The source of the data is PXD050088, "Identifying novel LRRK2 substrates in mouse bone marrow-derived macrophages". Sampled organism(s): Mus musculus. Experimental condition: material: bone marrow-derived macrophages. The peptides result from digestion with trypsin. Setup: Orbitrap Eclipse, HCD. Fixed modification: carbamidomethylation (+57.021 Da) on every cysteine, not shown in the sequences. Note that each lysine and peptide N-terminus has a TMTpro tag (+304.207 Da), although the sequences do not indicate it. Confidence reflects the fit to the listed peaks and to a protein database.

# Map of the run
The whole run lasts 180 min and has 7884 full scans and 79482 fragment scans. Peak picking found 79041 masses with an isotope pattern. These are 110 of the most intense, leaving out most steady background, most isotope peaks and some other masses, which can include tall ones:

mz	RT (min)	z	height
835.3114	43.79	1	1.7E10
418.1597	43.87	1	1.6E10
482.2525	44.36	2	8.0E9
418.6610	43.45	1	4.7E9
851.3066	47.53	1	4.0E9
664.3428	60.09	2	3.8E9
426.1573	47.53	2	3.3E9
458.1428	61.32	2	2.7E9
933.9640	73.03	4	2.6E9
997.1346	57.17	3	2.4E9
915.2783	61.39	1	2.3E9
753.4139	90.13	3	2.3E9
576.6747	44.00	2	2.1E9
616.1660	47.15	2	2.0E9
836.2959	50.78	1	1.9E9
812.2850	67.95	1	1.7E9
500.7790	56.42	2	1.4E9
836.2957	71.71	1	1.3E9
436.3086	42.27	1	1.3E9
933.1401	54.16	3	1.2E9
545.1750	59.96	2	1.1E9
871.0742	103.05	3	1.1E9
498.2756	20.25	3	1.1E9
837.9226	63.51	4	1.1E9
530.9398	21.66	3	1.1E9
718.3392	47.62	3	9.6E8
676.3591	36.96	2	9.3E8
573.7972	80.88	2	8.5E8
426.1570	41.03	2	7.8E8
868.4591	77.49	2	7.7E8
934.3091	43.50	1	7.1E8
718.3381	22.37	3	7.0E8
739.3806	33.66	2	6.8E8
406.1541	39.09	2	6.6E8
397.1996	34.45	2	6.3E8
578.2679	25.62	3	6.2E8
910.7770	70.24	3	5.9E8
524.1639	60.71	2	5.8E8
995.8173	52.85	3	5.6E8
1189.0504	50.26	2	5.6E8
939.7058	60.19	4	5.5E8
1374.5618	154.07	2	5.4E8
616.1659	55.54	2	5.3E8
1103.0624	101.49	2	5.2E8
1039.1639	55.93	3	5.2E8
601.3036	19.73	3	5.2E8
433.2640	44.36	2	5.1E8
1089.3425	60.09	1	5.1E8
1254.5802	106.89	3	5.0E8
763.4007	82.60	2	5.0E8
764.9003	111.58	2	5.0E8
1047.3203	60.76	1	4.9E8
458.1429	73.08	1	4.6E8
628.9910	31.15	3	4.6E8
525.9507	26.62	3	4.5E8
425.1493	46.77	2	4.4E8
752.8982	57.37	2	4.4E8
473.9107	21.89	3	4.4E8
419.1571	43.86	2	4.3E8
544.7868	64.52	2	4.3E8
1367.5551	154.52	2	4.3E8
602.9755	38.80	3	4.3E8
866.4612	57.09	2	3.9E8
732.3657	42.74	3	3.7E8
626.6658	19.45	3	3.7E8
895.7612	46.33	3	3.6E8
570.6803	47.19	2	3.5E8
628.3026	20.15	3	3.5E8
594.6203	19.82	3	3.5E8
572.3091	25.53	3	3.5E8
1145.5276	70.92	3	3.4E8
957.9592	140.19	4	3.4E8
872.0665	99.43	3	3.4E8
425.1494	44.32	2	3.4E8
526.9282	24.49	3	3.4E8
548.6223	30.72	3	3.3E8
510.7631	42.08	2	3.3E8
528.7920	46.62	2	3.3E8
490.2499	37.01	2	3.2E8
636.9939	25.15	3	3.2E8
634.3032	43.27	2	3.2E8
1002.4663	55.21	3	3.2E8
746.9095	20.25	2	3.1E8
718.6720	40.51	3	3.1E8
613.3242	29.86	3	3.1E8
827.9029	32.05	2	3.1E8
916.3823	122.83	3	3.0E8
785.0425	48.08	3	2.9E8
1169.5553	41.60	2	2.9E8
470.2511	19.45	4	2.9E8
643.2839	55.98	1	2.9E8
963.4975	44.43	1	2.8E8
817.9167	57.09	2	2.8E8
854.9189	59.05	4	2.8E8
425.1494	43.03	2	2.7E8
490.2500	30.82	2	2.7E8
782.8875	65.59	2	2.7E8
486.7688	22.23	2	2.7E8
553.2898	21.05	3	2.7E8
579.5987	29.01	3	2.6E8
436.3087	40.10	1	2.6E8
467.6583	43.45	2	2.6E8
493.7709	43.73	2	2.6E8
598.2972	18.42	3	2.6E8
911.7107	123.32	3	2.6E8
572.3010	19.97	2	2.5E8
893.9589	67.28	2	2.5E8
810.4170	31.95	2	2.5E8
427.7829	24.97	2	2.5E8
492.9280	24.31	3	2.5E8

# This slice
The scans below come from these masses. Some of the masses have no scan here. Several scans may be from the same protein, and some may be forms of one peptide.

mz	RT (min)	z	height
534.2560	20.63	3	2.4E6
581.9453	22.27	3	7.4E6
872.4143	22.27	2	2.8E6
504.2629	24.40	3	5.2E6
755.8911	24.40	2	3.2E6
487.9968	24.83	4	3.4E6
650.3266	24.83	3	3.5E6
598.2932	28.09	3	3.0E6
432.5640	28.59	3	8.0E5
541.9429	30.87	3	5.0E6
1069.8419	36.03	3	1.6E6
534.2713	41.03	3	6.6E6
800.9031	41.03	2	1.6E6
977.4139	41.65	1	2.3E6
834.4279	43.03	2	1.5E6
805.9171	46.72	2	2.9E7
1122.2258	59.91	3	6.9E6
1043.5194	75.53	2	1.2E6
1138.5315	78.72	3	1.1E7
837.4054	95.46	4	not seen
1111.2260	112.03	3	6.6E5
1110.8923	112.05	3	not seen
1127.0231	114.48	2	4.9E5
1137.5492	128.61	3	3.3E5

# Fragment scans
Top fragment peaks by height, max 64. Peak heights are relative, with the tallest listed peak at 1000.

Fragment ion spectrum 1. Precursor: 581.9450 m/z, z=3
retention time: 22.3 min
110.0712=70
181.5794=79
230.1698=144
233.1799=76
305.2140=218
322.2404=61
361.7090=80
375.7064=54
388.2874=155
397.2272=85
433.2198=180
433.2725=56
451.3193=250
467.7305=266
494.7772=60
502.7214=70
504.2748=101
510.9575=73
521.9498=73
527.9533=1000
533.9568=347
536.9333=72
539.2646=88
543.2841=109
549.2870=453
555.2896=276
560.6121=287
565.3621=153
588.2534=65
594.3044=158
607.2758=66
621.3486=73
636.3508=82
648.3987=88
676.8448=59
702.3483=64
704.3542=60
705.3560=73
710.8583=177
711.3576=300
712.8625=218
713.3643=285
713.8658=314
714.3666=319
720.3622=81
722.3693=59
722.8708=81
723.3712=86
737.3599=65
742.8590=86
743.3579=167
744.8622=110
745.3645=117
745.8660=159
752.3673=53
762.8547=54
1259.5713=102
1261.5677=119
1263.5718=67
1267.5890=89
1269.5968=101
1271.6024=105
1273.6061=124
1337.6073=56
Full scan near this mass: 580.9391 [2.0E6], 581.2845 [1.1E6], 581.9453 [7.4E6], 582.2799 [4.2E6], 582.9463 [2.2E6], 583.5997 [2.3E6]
Explained peaks: p-98^3 = 549.2870, p-64^3 = 560.6121, b6-98^2 = 467.7305, y1 = 451.3193, intact tag = 305.2140, b5^2 = 433.2198, b3 = 594.3044, y2 = 565.3621, y3-64 = 648.3987, b4^2 = 375.7064
Sequence: SSDRDS(ph)M(ox)NK
Confidence in the match: 0.99
Protein: Ankyrin repeat and SAM domain-containing protein 1A (Anks1a, P59672)

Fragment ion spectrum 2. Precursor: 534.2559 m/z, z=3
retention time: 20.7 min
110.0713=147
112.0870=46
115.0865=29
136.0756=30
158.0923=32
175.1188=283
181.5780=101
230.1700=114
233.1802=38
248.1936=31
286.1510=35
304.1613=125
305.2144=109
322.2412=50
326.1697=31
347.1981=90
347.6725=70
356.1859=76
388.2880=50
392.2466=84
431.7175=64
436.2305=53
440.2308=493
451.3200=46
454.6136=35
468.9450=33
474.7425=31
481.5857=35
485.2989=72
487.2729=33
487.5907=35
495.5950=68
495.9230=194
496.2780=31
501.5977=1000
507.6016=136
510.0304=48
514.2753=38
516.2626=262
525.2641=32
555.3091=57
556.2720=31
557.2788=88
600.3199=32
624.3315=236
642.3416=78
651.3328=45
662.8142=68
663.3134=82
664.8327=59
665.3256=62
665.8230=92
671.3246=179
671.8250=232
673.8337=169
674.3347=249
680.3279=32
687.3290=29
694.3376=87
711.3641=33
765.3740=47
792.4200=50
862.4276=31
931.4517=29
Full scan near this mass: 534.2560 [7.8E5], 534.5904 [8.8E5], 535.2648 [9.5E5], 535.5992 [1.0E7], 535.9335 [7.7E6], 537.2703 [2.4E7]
Explained peaks: p-98^3 = 501.5977, y7^2 = 440.2308, y1 = 175.1188, b3-98 = 624.3315, H immonium = 110.0713, y2 = 304.1613, intact tag = 305.2144, y4-17 = 557.2788, y5-17 = 694.3376, b1 = 392.2466, y5^2 = 356.1859, y5-17^2 = 347.6725, y7-17^2 = 431.7175, b9-98^2 = 664.8327, b2 = 555.3091, b5-98 = 792.4200, y6-17 = 765.3740, R-17 immonium = 112.0870, y2-18 = 286.1510, y5 = 711.3641, y1-17 = 158.0923, b8-98^2 = 600.3199, y7-17 = 862.4276, y9-98^2 = 556.2720, y8-98^2 = 474.7425, Y immonium = 136.0756
Sequence: SYS(ph)PAHNRER
Confidence in the match: 0.99
Protein: Thyroid hormone receptor-associated protein 3 (Thrap3, Q569Z6)

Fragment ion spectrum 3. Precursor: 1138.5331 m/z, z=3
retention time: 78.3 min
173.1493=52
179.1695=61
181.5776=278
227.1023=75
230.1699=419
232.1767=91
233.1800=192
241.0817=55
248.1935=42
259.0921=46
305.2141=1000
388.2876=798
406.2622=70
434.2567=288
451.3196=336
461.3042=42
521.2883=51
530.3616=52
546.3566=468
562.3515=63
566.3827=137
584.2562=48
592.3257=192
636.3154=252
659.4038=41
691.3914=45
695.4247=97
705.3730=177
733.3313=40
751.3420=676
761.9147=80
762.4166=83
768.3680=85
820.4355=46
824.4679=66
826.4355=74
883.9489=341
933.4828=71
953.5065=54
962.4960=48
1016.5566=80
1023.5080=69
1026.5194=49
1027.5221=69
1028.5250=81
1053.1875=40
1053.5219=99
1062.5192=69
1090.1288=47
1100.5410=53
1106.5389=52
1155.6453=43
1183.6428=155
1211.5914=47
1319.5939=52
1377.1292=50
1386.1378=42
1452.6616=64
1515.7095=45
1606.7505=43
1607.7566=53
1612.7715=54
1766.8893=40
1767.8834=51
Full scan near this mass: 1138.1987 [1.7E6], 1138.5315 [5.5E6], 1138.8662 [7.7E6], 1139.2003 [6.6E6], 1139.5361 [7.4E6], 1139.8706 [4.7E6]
Explained peaks: intact tag = 305.2141, b1 = 434.2567, a1 = 406.2622, b9 = 1515.7095
Sequence: EQQCGFFQWVDEN(deam)VAPGSFAAPAWPGGR
Confidence in the match: 0.50
Protein: DNA topoisomerase 3-alpha (Top3a, O70157), if the peptide is right

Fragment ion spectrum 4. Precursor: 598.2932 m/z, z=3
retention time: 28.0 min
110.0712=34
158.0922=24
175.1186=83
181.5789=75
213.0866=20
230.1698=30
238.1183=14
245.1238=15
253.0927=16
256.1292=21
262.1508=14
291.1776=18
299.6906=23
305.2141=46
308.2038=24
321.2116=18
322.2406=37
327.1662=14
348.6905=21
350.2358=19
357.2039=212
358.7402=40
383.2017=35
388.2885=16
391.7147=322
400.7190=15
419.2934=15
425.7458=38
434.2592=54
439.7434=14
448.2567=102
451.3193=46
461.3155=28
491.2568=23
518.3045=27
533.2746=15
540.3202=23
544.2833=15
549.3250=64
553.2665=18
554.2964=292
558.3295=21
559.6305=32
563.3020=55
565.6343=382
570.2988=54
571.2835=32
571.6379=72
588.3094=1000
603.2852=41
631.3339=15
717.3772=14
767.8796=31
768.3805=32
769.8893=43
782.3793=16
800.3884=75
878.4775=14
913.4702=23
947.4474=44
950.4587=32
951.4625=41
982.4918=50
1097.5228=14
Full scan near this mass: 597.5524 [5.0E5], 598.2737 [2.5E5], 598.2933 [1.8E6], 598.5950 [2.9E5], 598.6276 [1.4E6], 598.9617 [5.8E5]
Explained peaks: y6 = 588.3094, p-98^3 = 565.6343, b4-98^2 = 391.7147, b7-98^2 = 554.2964, b3^2 = 357.2039, b5-98^2 = 448.2567, y1 = 175.1186, y8 = 800.3884, y6-18 = 570.2988, y10-98 = 982.4918, intact tag = 305.2141, b7^2 = 603.2852, H immonium = 110.0712, y6-17 = 571.2835, b1 = 461.3155, y1-17 = 158.0922, b2^2 = 299.6906, y5 = 491.2568, y9 = 913.4702, b3-17^2 = 348.6905, PGT internal = 256.1292, PD internal = 213.0866, b2-17^2 = 291.1776, y8-18 = 782.3793, HD internal = 253.0927, y2-17 = 245.1238, b9-98^2 = 631.3339, y11-98 = 1097.5228, PGT-18 internal = 238.1183, b11-98^2 = 717.3772, PGTA internal = 327.1662, y2 = 262.1508
Sequence: RHDS(ph)LPDPGTASR
Confidence in the match: 0.99
Protein: Ankyrin repeat and SAM domain-containing protein 1A (Anks1a, P59672)

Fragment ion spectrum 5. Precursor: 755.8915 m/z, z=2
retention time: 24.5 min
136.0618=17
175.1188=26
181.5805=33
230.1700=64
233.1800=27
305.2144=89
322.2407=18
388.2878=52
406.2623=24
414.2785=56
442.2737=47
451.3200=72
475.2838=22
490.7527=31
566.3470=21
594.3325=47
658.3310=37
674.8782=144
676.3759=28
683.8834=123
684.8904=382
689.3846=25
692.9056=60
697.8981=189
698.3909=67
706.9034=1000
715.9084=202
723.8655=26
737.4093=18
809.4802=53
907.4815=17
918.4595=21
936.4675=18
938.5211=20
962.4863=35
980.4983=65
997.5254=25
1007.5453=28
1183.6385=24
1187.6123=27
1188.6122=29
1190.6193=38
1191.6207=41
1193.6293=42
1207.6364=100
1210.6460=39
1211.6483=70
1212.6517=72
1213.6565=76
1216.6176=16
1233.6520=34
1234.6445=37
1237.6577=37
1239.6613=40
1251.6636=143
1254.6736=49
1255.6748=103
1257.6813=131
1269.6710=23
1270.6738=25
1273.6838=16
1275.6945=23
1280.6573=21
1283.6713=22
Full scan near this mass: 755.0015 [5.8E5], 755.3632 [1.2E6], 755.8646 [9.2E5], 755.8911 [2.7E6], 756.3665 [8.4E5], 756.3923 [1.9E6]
Explained peaks: p-98^2 = 706.9034, intact tag = 305.2144, y1 = 451.3200, y4 = 809.4802, b6-98 = 962.4863, y6-98 = 1007.5453, b1 = 406.2623, b2-98 = 475.2838, y2 = 566.3470, y5 = 938.5211
Sequence: TS(ph)ESRDK
Confidence in the match: 0.98
Protein: Thyroid hormone receptor-associated protein 3 (Thrap3, Q569Z6)

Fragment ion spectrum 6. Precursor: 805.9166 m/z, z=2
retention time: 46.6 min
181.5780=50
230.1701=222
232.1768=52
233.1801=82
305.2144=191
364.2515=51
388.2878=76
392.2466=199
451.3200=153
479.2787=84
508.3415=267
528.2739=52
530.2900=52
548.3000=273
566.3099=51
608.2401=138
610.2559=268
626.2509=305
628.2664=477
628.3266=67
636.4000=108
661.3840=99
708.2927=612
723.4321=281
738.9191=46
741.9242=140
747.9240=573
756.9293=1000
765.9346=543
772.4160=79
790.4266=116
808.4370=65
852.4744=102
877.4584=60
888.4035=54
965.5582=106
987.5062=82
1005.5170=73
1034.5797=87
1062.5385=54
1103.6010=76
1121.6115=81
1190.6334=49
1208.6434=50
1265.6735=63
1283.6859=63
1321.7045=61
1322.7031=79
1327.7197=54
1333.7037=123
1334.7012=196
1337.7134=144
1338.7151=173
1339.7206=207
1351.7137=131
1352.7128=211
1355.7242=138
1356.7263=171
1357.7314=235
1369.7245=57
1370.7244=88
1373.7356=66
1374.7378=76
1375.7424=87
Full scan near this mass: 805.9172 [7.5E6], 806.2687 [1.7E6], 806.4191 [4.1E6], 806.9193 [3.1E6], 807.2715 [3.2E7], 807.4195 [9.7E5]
Explained peaks: p-98^2 = 756.9293, b3-18 = 628.2664, y4 = 723.4321, b3-98 = 548.3000, y2 = 508.3415, b1 = 392.2466, intact tag = 305.2144, y1 = 451.3200, b5-98 = 790.4266, y3 = 636.4000, y6 = 965.5582, y5 = 852.4744, b4-98 = 661.3840, y7-98 = 1034.5797, b2 = 479.2787, y8-98 = 1121.6115, b7-98 = 1005.5170, b6-98 = 877.4584, b5 = 888.4035, b8-98 = 1062.5385, a1 = 364.2515
Sequence: SSS(ph)LESQGK
Confidence in the match: 0.95
Protein: FERM domain-containing protein 4A (Frmd4a, Q8BIE6)

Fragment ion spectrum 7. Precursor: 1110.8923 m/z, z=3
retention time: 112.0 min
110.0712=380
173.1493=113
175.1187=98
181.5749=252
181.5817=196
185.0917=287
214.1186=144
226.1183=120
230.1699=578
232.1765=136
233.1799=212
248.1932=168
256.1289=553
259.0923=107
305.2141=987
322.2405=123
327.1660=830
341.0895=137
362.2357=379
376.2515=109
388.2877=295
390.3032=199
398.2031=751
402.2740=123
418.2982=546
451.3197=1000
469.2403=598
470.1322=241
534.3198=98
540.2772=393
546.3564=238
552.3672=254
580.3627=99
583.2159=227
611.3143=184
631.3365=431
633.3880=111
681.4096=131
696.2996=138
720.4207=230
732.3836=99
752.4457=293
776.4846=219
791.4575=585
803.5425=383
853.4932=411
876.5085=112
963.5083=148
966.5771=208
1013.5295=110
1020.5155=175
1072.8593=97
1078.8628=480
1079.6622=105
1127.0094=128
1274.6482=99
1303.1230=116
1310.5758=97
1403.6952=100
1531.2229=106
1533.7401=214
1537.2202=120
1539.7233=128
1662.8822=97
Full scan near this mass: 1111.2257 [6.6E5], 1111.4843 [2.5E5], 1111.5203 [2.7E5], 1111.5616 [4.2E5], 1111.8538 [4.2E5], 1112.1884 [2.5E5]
Explained peaks: y1 = 451.3197, intact tag = 305.2141, b5 = 791.4575, SAP internal = 256.1289, b1 = 418.2982, y5 = 853.4932, H immonium = 110.0712, y4 = 752.4457, y2 = 552.3672, PY(ph)E internal = 470.1322, b2 = 546.3564, b4 = 720.4207, PY(ph)EL internal = 583.2159, y6 = 966.5771, a1 = 390.3032, PY(ph)ELL internal = 696.2996, y3 = 681.4096, b3 = 633.3880, y7 = 1079.6622, b10 = 1403.6952, b9 = 1274.6482
Sequence: IQSSAPQEEEEHPY(ph)ELLLTAETK
Confidence in the match: 0.99
Protein: Ankyrin repeat and SAM domain-containing protein 1A (Anks1a, P59672)

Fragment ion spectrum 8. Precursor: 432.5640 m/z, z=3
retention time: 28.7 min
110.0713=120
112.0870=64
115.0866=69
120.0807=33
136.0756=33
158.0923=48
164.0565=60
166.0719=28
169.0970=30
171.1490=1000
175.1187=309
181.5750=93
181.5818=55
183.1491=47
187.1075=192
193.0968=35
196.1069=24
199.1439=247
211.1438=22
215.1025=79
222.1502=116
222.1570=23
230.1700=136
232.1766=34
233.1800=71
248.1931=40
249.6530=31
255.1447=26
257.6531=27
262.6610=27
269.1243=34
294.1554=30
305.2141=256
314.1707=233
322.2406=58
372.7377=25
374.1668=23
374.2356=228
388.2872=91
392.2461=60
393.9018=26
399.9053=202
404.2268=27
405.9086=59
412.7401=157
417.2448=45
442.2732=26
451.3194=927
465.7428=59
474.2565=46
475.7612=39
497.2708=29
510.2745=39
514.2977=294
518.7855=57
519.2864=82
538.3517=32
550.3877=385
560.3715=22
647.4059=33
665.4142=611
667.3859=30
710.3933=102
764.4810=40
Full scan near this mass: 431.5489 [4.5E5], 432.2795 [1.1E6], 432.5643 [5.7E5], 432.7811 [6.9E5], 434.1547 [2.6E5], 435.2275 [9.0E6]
Explained peaks: y1 = 175.1187, y4 = 514.2977, intact tag = 305.2141, p-98^3 = 399.9053, y7^2 = 412.7401, y6-17 = 710.3933, R-17 immonium = 112.0870, y1-17 = 158.0923, y3 = 417.2448, y4-17 = 497.2708, y7-17^2 = 404.2268, y4^2 = 257.6531
Sequence: S(ph)PGRPLER
Confidence in the match: 0.99
Protein: Citron Rho-interacting kinase (Cit, P49025)

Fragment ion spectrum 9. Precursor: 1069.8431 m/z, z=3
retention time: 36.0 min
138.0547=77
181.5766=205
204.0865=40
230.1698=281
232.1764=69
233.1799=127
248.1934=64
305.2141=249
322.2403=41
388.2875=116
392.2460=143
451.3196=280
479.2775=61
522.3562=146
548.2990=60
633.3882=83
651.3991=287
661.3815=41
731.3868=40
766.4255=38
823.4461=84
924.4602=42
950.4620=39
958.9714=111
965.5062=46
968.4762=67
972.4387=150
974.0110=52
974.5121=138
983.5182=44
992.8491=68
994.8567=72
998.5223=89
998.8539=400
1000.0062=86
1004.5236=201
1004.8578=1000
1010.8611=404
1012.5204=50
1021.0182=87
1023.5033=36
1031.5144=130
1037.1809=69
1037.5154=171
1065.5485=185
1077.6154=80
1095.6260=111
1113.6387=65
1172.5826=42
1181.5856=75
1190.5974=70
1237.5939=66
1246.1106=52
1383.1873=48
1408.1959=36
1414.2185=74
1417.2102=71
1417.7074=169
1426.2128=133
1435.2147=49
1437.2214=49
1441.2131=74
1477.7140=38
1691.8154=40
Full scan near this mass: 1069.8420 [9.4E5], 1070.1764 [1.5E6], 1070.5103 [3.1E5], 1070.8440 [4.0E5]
Explained peaks: y3 = 651.3991, y1 = 451.3196, intact tag = 305.2141, y7 = 1065.5485, p-98^3 isotope = 1037.5154, y2 = 522.3562, b1 = 392.2460, b5-98 = 1095.6260, y16-98^2 = 958.9714, y5 = 823.4461, y3-18 = 633.3882, p-98^3 = 1037.1809, y9 = 1237.5939, b2 = 479.2775, b3-98 = 548.2990, y15^2 = 924.4602, y14 = 1691.8154, y4 = 766.4255
Sequence: SSS(ph)KDS(ph)RPSQAAGDNQGDEAK
Confidence in the match: 0.85
Next best: SSS(ph)KDSRPS(ph)QAAGDNQGDEAK (confidence 0.05)
Too few site-determining ions to place the modification firmly.
Protein: Thyroid hormone receptor-associated protein 3 (Thrap3, Q569Z6)

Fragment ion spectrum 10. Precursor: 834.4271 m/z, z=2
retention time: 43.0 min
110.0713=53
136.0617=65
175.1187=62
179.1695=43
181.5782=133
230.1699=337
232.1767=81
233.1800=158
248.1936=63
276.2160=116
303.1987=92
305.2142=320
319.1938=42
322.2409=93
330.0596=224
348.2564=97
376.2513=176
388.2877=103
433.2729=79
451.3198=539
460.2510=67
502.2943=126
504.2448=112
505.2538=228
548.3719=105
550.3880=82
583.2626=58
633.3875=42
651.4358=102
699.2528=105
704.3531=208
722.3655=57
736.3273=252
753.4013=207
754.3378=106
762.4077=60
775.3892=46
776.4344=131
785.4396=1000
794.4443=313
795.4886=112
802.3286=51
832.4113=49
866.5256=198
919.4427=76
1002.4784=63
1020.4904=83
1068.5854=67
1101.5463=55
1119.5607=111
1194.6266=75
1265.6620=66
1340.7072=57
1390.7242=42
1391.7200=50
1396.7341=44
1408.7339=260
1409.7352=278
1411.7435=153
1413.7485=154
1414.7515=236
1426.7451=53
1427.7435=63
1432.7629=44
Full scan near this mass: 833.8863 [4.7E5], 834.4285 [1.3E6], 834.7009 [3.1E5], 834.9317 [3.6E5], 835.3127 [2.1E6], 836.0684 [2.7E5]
Explained peaks: p-98^2 = 785.4396, y1 = 451.3198, intact tag = 305.2142, b5-98 = 704.3531, y6 = 866.5256, b1 = 376.2513, b3-98 = 502.2943, y5 = 795.4886, b10-98 = 1119.5607, y3 = 651.4358, a1 = 348.2564, b9-98 = 1020.4904, y2 = 550.3880, b2 = 433.2729, b8-98 = 919.4427, y10-98 = 1194.6266, y8 = 1068.5854, b5 = 802.3286, b7-98 = 832.4113, b6-98 = 775.3892
Sequence: AGS(ph)SDAGSTVK
Confidence in the match: 0.98
Protein: DNA topoisomerase 3-alpha (Top3a, O70157)

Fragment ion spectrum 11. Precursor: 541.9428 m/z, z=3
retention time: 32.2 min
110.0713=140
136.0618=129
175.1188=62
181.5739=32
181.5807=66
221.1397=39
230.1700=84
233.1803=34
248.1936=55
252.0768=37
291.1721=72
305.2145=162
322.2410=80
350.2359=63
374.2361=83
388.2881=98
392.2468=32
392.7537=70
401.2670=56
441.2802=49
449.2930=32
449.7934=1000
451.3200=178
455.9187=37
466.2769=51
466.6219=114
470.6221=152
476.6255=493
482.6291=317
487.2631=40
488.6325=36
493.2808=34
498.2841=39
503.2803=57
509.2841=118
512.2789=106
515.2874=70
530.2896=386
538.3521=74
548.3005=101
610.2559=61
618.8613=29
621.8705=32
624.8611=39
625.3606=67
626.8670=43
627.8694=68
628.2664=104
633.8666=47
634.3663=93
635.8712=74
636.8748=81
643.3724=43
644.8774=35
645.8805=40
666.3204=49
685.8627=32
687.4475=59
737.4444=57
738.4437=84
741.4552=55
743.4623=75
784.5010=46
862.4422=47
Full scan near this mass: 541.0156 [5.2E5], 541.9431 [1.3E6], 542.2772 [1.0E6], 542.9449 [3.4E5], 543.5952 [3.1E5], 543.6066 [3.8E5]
Explained peaks: y5^2 = 449.7934, y1 = 451.3200, intact tag = 305.2145, p-98^3 = 509.2841, b3-98 = 628.2664, y4-17^2 = 392.7537, y3-17 = 687.4475, y4^2 = 401.2670, y5-17^2 = 441.2802, y4-17 = 784.5010, b1 = 392.2468
Sequence: SS(ph)S(ph)PPPRK
Confidence in the match: 0.80
Next best: S(ph)SS(ph)PPPRK (confidence 0.15)
Too few site-determining ions to place the modification firmly.
Protein: Thyroid hormone receptor-associated protein 3 (Thrap3, Q569Z6)

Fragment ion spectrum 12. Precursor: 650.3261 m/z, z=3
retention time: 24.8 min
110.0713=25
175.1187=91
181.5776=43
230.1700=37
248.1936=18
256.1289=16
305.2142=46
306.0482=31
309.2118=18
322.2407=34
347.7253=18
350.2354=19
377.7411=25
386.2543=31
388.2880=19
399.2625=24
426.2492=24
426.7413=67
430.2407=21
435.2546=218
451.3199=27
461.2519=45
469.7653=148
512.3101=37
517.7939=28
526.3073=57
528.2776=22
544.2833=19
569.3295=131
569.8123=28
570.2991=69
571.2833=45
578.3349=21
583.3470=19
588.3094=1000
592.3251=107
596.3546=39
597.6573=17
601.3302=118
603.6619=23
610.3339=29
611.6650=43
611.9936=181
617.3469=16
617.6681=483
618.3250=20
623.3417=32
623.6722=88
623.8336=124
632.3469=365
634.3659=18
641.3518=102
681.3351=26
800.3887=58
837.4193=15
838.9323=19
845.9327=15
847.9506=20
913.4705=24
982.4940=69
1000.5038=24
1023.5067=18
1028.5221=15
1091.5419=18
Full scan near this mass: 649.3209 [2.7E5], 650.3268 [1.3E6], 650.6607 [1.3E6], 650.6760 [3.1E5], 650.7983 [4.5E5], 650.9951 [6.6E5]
Against scan 4, the neutral mass is about 156.10 Da heavier. Shared peaks include scan 4's y1, y6, y8 and y9. Moved by the same mass, divided by the ion's charge: that scan's b2^2 to 377.7411 (b3^2 here), b3^2 to 435.2546 (b4^2 here), b7^2 to 681.3351 (b8^2 here).
Explained peaks: y6 = 588.3094, p-98^3 = 617.6681, b8-98^2 = 632.3469, b4^2 = 435.2546, b5-98^2 = 469.7653, y1 = 175.1187, y6-18 = 570.2991, y10-98 = 982.4940, b4-17^2 = 426.7413, y8 = 800.3887, b6-98^2 = 526.3073, intact tag = 305.2142, y6-17 = 571.2833, b8^2 = 681.3351, H immonium = 110.0713, b3^2 = 377.7411, b4-18^2 = 426.2492, y9 = 913.4705, b2^2 = 309.2118, PGT internal = 256.1289
Sequence: RRHDS(ph)LPDPGTASR
Confidence in the match: 0.99
Protein: Ankyrin repeat and SAM domain-containing protein 1A (Anks1a, P59672)

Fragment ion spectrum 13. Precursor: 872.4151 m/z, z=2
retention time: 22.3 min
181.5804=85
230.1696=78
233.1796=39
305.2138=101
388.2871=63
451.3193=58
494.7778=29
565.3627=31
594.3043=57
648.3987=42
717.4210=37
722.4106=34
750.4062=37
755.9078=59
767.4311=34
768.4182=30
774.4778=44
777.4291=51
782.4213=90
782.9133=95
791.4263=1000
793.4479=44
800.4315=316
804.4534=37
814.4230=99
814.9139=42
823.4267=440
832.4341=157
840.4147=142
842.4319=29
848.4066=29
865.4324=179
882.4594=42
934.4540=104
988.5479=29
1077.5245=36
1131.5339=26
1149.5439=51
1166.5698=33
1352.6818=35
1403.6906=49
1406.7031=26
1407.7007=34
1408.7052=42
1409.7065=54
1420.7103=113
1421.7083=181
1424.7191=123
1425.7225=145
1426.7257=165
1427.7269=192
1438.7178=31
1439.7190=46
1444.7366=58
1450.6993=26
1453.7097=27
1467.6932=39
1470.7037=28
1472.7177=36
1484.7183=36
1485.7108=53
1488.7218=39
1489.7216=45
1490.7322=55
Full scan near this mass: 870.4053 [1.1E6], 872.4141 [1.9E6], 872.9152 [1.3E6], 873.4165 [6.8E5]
Same neutral mass as scan 1, at another charge and at about the same time. Recurring here: scan 1's b3, y1 and y2.
Explained peaks: p-98^2 = 823.4267, b5 = 865.4324, p-64^2 = 840.4147, b6-98 = 934.4540, intact tag = 305.2138, y1 = 451.3193, b3 = 594.3043, y3-64 = 648.3987, b4 = 750.4062, a4 = 722.4106, y2 = 565.3627, b5-17 = 848.4066
Sequence: SSDRDS(ph)M(ox)NK
Confidence in the match: 0.99
Protein: Ankyrin repeat and SAM domain-containing protein 1A (Anks1a, P59672)

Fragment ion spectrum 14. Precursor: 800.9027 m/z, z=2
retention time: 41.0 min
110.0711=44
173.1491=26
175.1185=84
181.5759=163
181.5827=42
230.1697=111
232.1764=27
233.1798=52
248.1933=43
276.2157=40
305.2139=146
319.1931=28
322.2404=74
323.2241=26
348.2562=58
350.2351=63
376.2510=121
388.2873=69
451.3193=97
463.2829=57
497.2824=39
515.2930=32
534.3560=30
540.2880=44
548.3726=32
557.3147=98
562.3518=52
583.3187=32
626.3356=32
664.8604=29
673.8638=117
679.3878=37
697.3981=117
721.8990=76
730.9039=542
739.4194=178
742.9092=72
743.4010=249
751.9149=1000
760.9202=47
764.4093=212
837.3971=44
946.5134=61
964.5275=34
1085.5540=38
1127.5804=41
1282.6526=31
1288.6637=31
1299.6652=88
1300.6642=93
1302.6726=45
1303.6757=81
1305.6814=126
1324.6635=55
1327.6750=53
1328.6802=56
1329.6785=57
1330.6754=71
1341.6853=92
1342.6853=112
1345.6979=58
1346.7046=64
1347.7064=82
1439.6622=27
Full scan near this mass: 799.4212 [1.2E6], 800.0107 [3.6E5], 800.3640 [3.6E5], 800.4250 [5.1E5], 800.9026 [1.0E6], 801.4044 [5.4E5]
Explained peaks: p-98^2 = 751.9149, b5 = 764.4093, y6-98 = 739.4194, intact tag = 305.2139, b1 = 376.2510, y4 = 557.3147, y1 = 175.1185, b7-98 = 946.5134, a1 = 348.2562, b2 = 463.2829, b3 = 562.3518, y6 = 837.3971, y4-17 = 540.2880, y10-98 = 1127.5804, y5-98 = 626.3356, a3 = 534.3560, b10-98^2 = 664.8604
Sequence: ASVSDLS(ph)PRER
Confidence in the match: 0.99
Protein: Thyroid hormone receptor-associated protein 3 (Thrap3, Q569Z6)

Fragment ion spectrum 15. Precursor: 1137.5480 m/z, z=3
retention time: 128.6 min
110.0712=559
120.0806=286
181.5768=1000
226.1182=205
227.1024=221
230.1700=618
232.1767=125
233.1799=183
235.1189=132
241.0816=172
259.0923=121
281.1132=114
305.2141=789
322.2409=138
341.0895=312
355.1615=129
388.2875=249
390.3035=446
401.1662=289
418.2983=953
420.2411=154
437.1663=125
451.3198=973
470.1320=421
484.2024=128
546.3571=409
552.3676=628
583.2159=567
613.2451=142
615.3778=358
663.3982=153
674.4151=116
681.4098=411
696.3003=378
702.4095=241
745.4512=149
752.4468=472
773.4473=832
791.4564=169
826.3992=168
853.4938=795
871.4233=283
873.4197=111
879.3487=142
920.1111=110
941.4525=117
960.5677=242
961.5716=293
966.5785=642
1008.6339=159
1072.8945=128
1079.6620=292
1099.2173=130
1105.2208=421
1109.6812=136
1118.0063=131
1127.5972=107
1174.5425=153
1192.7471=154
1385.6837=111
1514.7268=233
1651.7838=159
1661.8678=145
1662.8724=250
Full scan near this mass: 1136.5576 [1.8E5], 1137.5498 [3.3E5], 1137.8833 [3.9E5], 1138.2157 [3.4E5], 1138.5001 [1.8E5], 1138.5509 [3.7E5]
Relative to scan 7, the neutral mass is about 79.97 Da heavier. Shared peaks include scan 7's b2, y1, y2, y3, y4, y5, y6 and y7. Shifted by that mass: scan 7's b5 to 871.4233.
Explained peaks: y1 = 451.3198, b1 = 418.2983, b5-98 = 773.4473, y5 = 853.4938, intact tag = 305.2141, y6 = 966.5785, y2 = 552.3676, PY(ph)EL internal = 583.2159, H immonium = 110.0712, y4 = 752.4468, a1 = 390.3035, PY(ph)E internal = 470.1320, y3 = 681.4098, b2 = 546.3571, PY(ph)ELL internal = 696.3003, b3-98 = 615.3778, PY(ph) internal = 341.0895, y7 = 1079.6620, b5 = 871.4233, y11 isotope = 1662.8724, b4-98 = 702.4095, b11-98 = 1514.7268, PQ internal = 226.1182, EE-18 internal = 241.0816, b12-98^2 = 826.3992, b12-98 = 1651.7838, y8 = 1192.7471, y3-18 = 663.3982, y11 = 1661.8678, PQEEE internal = 613.2451, HP internal = 235.1189, PQE internal = 355.1615, PQEE internal = 484.2024, EE internal = 259.0923, b10-98 = 1385.6837, b8-98 = 1127.5972
Sequence: IQS(ph)SAPQEEEEHPY(ph)ELLLTAETK
Confidence in the match: 0.55
Next best: IQSS(ph)APQEEEEHPY(ph)ELLLTAETK (confidence 0.45)
Too few site-determining ions to place the modification firmly.
Protein: Ankyrin repeat and SAM domain-containing protein 1A (Anks1a, P59672)

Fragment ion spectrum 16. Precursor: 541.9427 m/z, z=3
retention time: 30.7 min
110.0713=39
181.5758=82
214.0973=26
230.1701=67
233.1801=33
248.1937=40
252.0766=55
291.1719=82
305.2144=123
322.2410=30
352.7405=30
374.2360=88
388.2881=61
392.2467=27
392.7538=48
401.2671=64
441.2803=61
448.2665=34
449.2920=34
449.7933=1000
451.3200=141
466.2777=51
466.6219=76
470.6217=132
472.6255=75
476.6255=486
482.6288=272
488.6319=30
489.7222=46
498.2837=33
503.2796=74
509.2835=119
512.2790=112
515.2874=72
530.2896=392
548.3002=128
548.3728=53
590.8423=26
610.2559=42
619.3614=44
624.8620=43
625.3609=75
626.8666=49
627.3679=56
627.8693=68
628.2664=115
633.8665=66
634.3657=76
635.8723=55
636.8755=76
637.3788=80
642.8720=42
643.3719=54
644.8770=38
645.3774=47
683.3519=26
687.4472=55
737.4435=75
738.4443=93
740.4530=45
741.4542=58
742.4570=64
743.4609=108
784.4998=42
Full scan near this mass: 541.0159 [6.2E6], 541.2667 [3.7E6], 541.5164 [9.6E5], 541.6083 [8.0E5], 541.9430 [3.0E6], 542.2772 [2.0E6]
Explained peaks: y5^2 = 449.7933, y1 = 451.3200, intact tag = 305.2144, p-98^3 = 509.2835, b3-98 = 628.2664, y4^2 = 401.2671, y5-17^2 = 441.2803, y3-17 = 687.4472, y4-17^2 = 392.7538, y4-17 = 784.4998, PPPR internal = 448.2665, y3^2 = 352.7405, b1 = 392.2467
Sequence: SS(ph)S(ph)PPPRK
Confidence in the match: 0.75
Next best: S(ph)SS(ph)PPPRK (confidence 0.15)
Too few site-determining ions to place the modification firmly.
Protein: Thyroid hormone receptor-associated protein 3 (Thrap3, Q569Z6)

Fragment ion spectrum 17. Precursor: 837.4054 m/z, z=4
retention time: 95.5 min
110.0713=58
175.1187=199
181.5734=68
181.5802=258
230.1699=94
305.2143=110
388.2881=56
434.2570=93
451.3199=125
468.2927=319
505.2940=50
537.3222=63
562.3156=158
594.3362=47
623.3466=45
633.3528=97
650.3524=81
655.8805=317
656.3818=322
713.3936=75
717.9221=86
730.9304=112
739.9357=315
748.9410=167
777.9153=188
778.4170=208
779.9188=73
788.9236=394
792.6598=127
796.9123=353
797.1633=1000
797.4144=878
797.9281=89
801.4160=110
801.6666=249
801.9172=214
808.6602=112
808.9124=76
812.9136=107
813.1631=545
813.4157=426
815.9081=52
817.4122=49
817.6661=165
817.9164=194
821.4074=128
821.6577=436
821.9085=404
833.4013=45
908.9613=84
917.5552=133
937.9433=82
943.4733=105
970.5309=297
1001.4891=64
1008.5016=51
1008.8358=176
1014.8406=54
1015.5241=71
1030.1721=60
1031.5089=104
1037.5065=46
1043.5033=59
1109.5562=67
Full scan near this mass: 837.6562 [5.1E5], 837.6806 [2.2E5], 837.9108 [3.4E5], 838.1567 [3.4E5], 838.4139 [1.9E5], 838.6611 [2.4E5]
Explained peaks: p-64^4 isotope = 821.6577, p-64^4 2nd isotope = 821.9085, y12^2 isotope = 656.3818, y12^2 = 655.8805, y9 = 970.5309, y14^2 isotope = 778.4170, y1 = 175.1187, y14^2 = 777.9153, p-64^4 = 821.4074, intact tag = 305.2143, p-98^4 = 812.9136, y17-98^2 = 943.4733, b3 = 633.3528, b1 = 434.2570, y16^2 = 908.9613, y13^2 = 713.3936, b2 = 505.2940
Sequence: EAQVNVRM(ox)DS(ph)FDEDLARPSGLLAQER
Confidence in the match: 0.90
Protein: Thyroid hormone receptor-associated protein 3 (Thrap3, Q569Z6)

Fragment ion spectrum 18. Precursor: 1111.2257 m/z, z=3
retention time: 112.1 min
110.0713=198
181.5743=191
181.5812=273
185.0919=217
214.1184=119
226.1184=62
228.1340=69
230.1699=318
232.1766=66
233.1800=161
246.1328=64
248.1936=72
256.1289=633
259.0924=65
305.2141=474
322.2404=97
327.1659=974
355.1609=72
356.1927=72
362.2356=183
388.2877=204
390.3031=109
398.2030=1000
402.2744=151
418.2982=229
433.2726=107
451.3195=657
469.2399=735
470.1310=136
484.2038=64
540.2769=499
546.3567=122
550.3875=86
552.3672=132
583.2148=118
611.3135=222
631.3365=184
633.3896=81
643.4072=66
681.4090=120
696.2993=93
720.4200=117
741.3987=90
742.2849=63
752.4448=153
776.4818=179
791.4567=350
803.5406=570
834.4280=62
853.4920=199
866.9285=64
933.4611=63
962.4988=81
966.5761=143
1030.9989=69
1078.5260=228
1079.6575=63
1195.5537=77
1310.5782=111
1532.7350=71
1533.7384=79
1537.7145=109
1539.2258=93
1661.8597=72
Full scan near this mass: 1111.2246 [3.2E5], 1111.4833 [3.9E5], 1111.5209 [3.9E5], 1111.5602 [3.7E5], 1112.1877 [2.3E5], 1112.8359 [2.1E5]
Explained peaks: y1 = 451.3195, SAP internal = 256.1289, intact tag = 305.2141, b5 = 791.4567, b1 = 418.2982, y5 = 853.4920, H immonium = 110.0713, y4 = 752.4448, y6 = 966.5761, PY(ph)E internal = 470.1310, y2 = 552.3672, b2 = 546.3567, y3 = 681.4090, PY(ph)EL internal = 583.2148, b4 = 720.4200, a1 = 390.3031, PY(ph)ELL internal = 696.2993, b3 = 633.3896, b11 isotope = 1533.7384, PQE internal = 355.1609, y11 = 1661.8597, b11 = 1532.7350, PQEE internal = 484.2038, y7 = 1079.6575, PQEEEE internal = 742.2849
Sequence: IQSSAPQEEEEHPY(ph)ELLLTAETK isolated at M+1
Confidence in the match: 0.99
Protein: Ankyrin repeat and SAM domain-containing protein 1A (Anks1a, P59672)

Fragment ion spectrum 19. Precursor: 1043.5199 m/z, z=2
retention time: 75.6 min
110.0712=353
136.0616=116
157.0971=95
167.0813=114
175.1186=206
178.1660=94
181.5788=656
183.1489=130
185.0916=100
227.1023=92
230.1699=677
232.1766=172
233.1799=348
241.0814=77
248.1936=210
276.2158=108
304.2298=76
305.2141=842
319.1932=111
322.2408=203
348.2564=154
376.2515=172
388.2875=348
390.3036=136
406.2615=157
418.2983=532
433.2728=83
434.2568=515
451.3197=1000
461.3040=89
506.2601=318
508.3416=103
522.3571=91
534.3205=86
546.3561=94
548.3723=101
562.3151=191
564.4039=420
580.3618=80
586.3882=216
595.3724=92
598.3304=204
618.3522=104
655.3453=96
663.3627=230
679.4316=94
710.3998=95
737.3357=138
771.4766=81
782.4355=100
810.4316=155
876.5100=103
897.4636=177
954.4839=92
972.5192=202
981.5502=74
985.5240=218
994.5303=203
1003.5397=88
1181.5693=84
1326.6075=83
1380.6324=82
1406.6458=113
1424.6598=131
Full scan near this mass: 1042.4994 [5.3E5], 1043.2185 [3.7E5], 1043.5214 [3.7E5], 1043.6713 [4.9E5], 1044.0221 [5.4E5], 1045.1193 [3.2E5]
Explained peaks: y1 = 451.3197, intact tag = 305.2141, b1 = 434.2568, y2 = 564.4039, b3 = 663.3627, p-98^2 = 994.5303, b2 = 562.3151, b5 = 897.4636, a1 = 406.2615, b4 = 810.4316, b11-98 = 1424.6598, y10-17 = 1406.6458, y5-98 = 876.5100, a4 = 782.4355, y3 = 679.4316, b6 = 954.4839, a2 = 534.3205, b9-98 = 1181.5693
Sequence: EQTFSGGTS(ph)QDIK
Confidence in the match: 0.85
Next best: EQTFSGGT(ph)SQDIK (confidence 0.10)
Too few site-determining ions to place the modification firmly.
Protein: Thyroid hormone receptor-associated protein 3 (Thrap3, Q569Z6)

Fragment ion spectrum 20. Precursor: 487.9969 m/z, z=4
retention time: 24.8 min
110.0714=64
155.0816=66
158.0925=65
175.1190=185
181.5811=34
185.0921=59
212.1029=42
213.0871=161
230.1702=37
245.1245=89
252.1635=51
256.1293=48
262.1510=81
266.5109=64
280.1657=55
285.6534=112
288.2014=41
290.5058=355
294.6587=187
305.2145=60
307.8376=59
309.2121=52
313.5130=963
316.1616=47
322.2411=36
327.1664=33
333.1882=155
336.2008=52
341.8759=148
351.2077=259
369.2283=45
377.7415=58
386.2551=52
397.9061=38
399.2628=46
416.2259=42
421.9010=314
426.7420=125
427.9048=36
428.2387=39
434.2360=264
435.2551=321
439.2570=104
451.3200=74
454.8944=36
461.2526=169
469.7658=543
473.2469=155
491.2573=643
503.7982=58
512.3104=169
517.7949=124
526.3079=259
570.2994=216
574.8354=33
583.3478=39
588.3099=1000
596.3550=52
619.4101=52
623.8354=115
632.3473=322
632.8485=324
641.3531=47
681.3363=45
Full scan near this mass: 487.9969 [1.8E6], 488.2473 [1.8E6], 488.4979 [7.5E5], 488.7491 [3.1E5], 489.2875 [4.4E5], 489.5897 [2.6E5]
Same neutral mass as scan 12, at another charge and at about the same time. Shared peaks include that scan's b2^2, b3^2, b4^2, b8^2, y1 and y6.
Explained peaks: y6 = 588.3099, y5 = 491.2573, b5-98^2 = 469.7658, b4^3 = 290.5058, b8-98^2 isotope = 632.8485, b8-98^2 = 632.3473, b4^2 = 435.2551, y4 = 434.2360, b6-98^2 = 526.3079, y6-18 = 570.2994, y6^2 = 294.6587, y1 = 175.1190, PD internal = 213.0871, y3 = 333.1882, y5-18 = 473.2469, b4-17^2 = 426.7420, y6-18^2 = 285.6534, y2-17 = 245.1245, y2 = 262.1510, PG internal = 155.0816, y1-17 = 158.0925, H immonium = 110.0714, intact tag = 305.2145, PD-28 internal = 185.0921, b3^2 = 377.7415, b2^2 = 309.2121, b3^3 = 252.1635, PGT internal = 256.1293, y3-17 = 316.1616, b8^2 = 681.3363, b3-17^2 = 369.2283, y4-18 = 416.2259, PGTA internal = 327.1664, b7-98^2 = 574.8354
Sequence: RRHDS(ph)LPDPGTASR
Confidence in the match: 0.99
Protein: Ankyrin repeat and SAM domain-containing protein 1A (Anks1a, P59672)

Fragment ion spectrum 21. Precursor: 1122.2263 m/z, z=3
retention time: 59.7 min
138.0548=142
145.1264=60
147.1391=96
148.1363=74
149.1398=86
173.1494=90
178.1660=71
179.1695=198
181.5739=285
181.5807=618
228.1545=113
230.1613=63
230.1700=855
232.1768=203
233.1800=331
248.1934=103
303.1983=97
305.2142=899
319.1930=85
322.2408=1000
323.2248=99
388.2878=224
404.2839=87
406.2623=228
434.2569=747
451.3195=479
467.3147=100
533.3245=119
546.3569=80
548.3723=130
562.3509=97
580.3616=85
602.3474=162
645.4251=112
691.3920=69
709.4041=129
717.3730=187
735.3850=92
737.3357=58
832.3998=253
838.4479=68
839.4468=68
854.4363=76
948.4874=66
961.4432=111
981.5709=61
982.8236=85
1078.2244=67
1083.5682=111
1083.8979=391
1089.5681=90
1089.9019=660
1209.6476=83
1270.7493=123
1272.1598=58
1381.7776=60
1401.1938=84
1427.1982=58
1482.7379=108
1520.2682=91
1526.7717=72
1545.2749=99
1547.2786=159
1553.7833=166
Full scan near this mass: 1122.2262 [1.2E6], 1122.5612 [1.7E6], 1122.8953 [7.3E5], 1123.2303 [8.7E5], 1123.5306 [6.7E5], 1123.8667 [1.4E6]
Explained peaks: nothing assigned
Sequence: unknown

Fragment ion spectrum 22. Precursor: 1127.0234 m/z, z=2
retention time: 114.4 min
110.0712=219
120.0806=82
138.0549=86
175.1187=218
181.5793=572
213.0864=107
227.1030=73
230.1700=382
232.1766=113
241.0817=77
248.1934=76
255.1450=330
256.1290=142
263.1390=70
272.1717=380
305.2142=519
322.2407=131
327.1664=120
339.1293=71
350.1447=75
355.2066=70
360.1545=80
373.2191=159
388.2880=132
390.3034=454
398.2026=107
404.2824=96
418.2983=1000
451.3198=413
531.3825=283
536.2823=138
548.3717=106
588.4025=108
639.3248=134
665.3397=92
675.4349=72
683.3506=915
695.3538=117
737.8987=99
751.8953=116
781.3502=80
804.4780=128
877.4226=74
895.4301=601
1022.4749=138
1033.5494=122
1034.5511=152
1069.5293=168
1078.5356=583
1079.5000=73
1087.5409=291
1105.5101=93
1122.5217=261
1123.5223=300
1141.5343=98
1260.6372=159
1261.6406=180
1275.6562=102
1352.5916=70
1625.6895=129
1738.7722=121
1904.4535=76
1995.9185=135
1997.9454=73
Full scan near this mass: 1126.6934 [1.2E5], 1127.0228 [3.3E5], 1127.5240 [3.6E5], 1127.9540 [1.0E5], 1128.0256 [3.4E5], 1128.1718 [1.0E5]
Explained peaks: b1 = 418.2983, y5 = 683.3506, y7 = 895.4301, intact tag = 305.2142, a1 = 390.3034, y2 = 272.1717, y2-17 = 255.1450, y10-98 isotope = 1123.5223, b2 = 531.3825, y10-98 = 1122.5217, y1 = 175.1187, b10-98 isotope = 1261.6406, b10-98 = 1260.6372, y3 = 373.2191, b7 isotope = 1034.5511, y4 = 536.2823, b5 = 804.4780, b7 = 1033.5494, b3 = 588.4025, PD internal = 213.0864, y5-18 = 665.3397, F immonium = 120.0806, PDF internal = 360.1545, y6-17 = 781.3502, y7-18 = 877.4226, b4 = 675.4349, y3-18 = 355.2066
Sequence: LLGSENDTGS(ph)PDFYTPR
Confidence in the match: 0.95
Next best: LLGSENDT(ph)GSPDFYTPR (confidence 0.05)
Too few site-determining ions to place the modification firmly.
Protein: FERM domain-containing protein 4A (Frmd4a, Q8BIE6)

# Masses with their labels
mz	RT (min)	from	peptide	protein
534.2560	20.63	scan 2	SYS(ph)PAHNRER	Thrap3
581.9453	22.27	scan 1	SSDRDS(ph)M(ox)NK	Anks1a
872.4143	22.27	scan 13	SSDRDS(ph)M(ox)NK	Anks1a
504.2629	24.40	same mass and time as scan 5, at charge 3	TS(ph)ESRDK	Thrap3
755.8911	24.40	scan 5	TS(ph)ESRDK	Thrap3
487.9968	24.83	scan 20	RRHDS(ph)LPDPGTASR	Anks1a
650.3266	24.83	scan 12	RRHDS(ph)LPDPGTASR	Anks1a
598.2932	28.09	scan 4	RHDS(ph)LPDPGTASR	Anks1a
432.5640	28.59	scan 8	S(ph)PGRPLER	Cit
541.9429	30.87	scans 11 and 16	SS(ph)S(ph)PPPRK (site uncertain)	Thrap3
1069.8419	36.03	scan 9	SSS(ph)KDS(ph)RPSQAAGDNQGDEAK (site uncertain)	Thrap3
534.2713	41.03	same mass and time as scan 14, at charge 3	ASVSDLS(ph)PRER	Thrap3
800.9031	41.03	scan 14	ASVSDLS(ph)PRER	Thrap3
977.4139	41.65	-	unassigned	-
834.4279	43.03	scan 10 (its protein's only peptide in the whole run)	AGS(ph)SDAGSTVK	Top3a (rests on one peptide)
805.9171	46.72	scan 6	SSS(ph)LESQGK	Frmd4a
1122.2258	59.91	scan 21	unassigned	-
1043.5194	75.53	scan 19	EQTFSGGTS(ph)QDIK (site uncertain)	Thrap3
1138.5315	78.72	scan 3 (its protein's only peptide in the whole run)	EQQCGFFQWVDEN(deam)VAPGSFAAPAWPGGR (only a guess)	Top3a, if the peptide is right (rests on one peptide)
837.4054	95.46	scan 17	EAQVNVRM(ox)DS(ph)FDEDLARPSGLLAQER	Thrap3
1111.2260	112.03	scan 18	IQSSAPQEEEEHPY(ph)ELLLTAETK isolated at M+1	Anks1a
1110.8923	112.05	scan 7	IQSSAPQEEEEHPY(ph)ELLLTAETK	Anks1a
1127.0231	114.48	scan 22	LLGSENDTGS(ph)PDFYTPR (site uncertain)	Frmd4a
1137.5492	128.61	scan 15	IQS(ph)SAPQEEEEHPY(ph)ELLLTAETK (site uncertain)	Anks1a

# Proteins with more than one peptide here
- Scans 1, 4, 7, 12, 13, 15, 18 and 20: 4 peptides of Ankyrin repeat and SAM domain-containing protein 1A (Anks1a, P59672). These scans cover residues 398-406, 459-481 and 899-912 of its 1150 residues.
- Scans 2, 5, 9, 11, 14, 16, 17 and 19: 7 peptides of Thyroid hormone receptor-associated protein 3 (Thrap3, Q569Z6). These scans cover residues 53-62, 182-215, 237-247, 530-544 and 563-588 of its 951 residues.
- Scans 6 and 22: 2 peptides of FERM domain-containing protein 4A (Frmd4a, Q8BIE6). These scans cover residues 694-719 of its 1020 residues.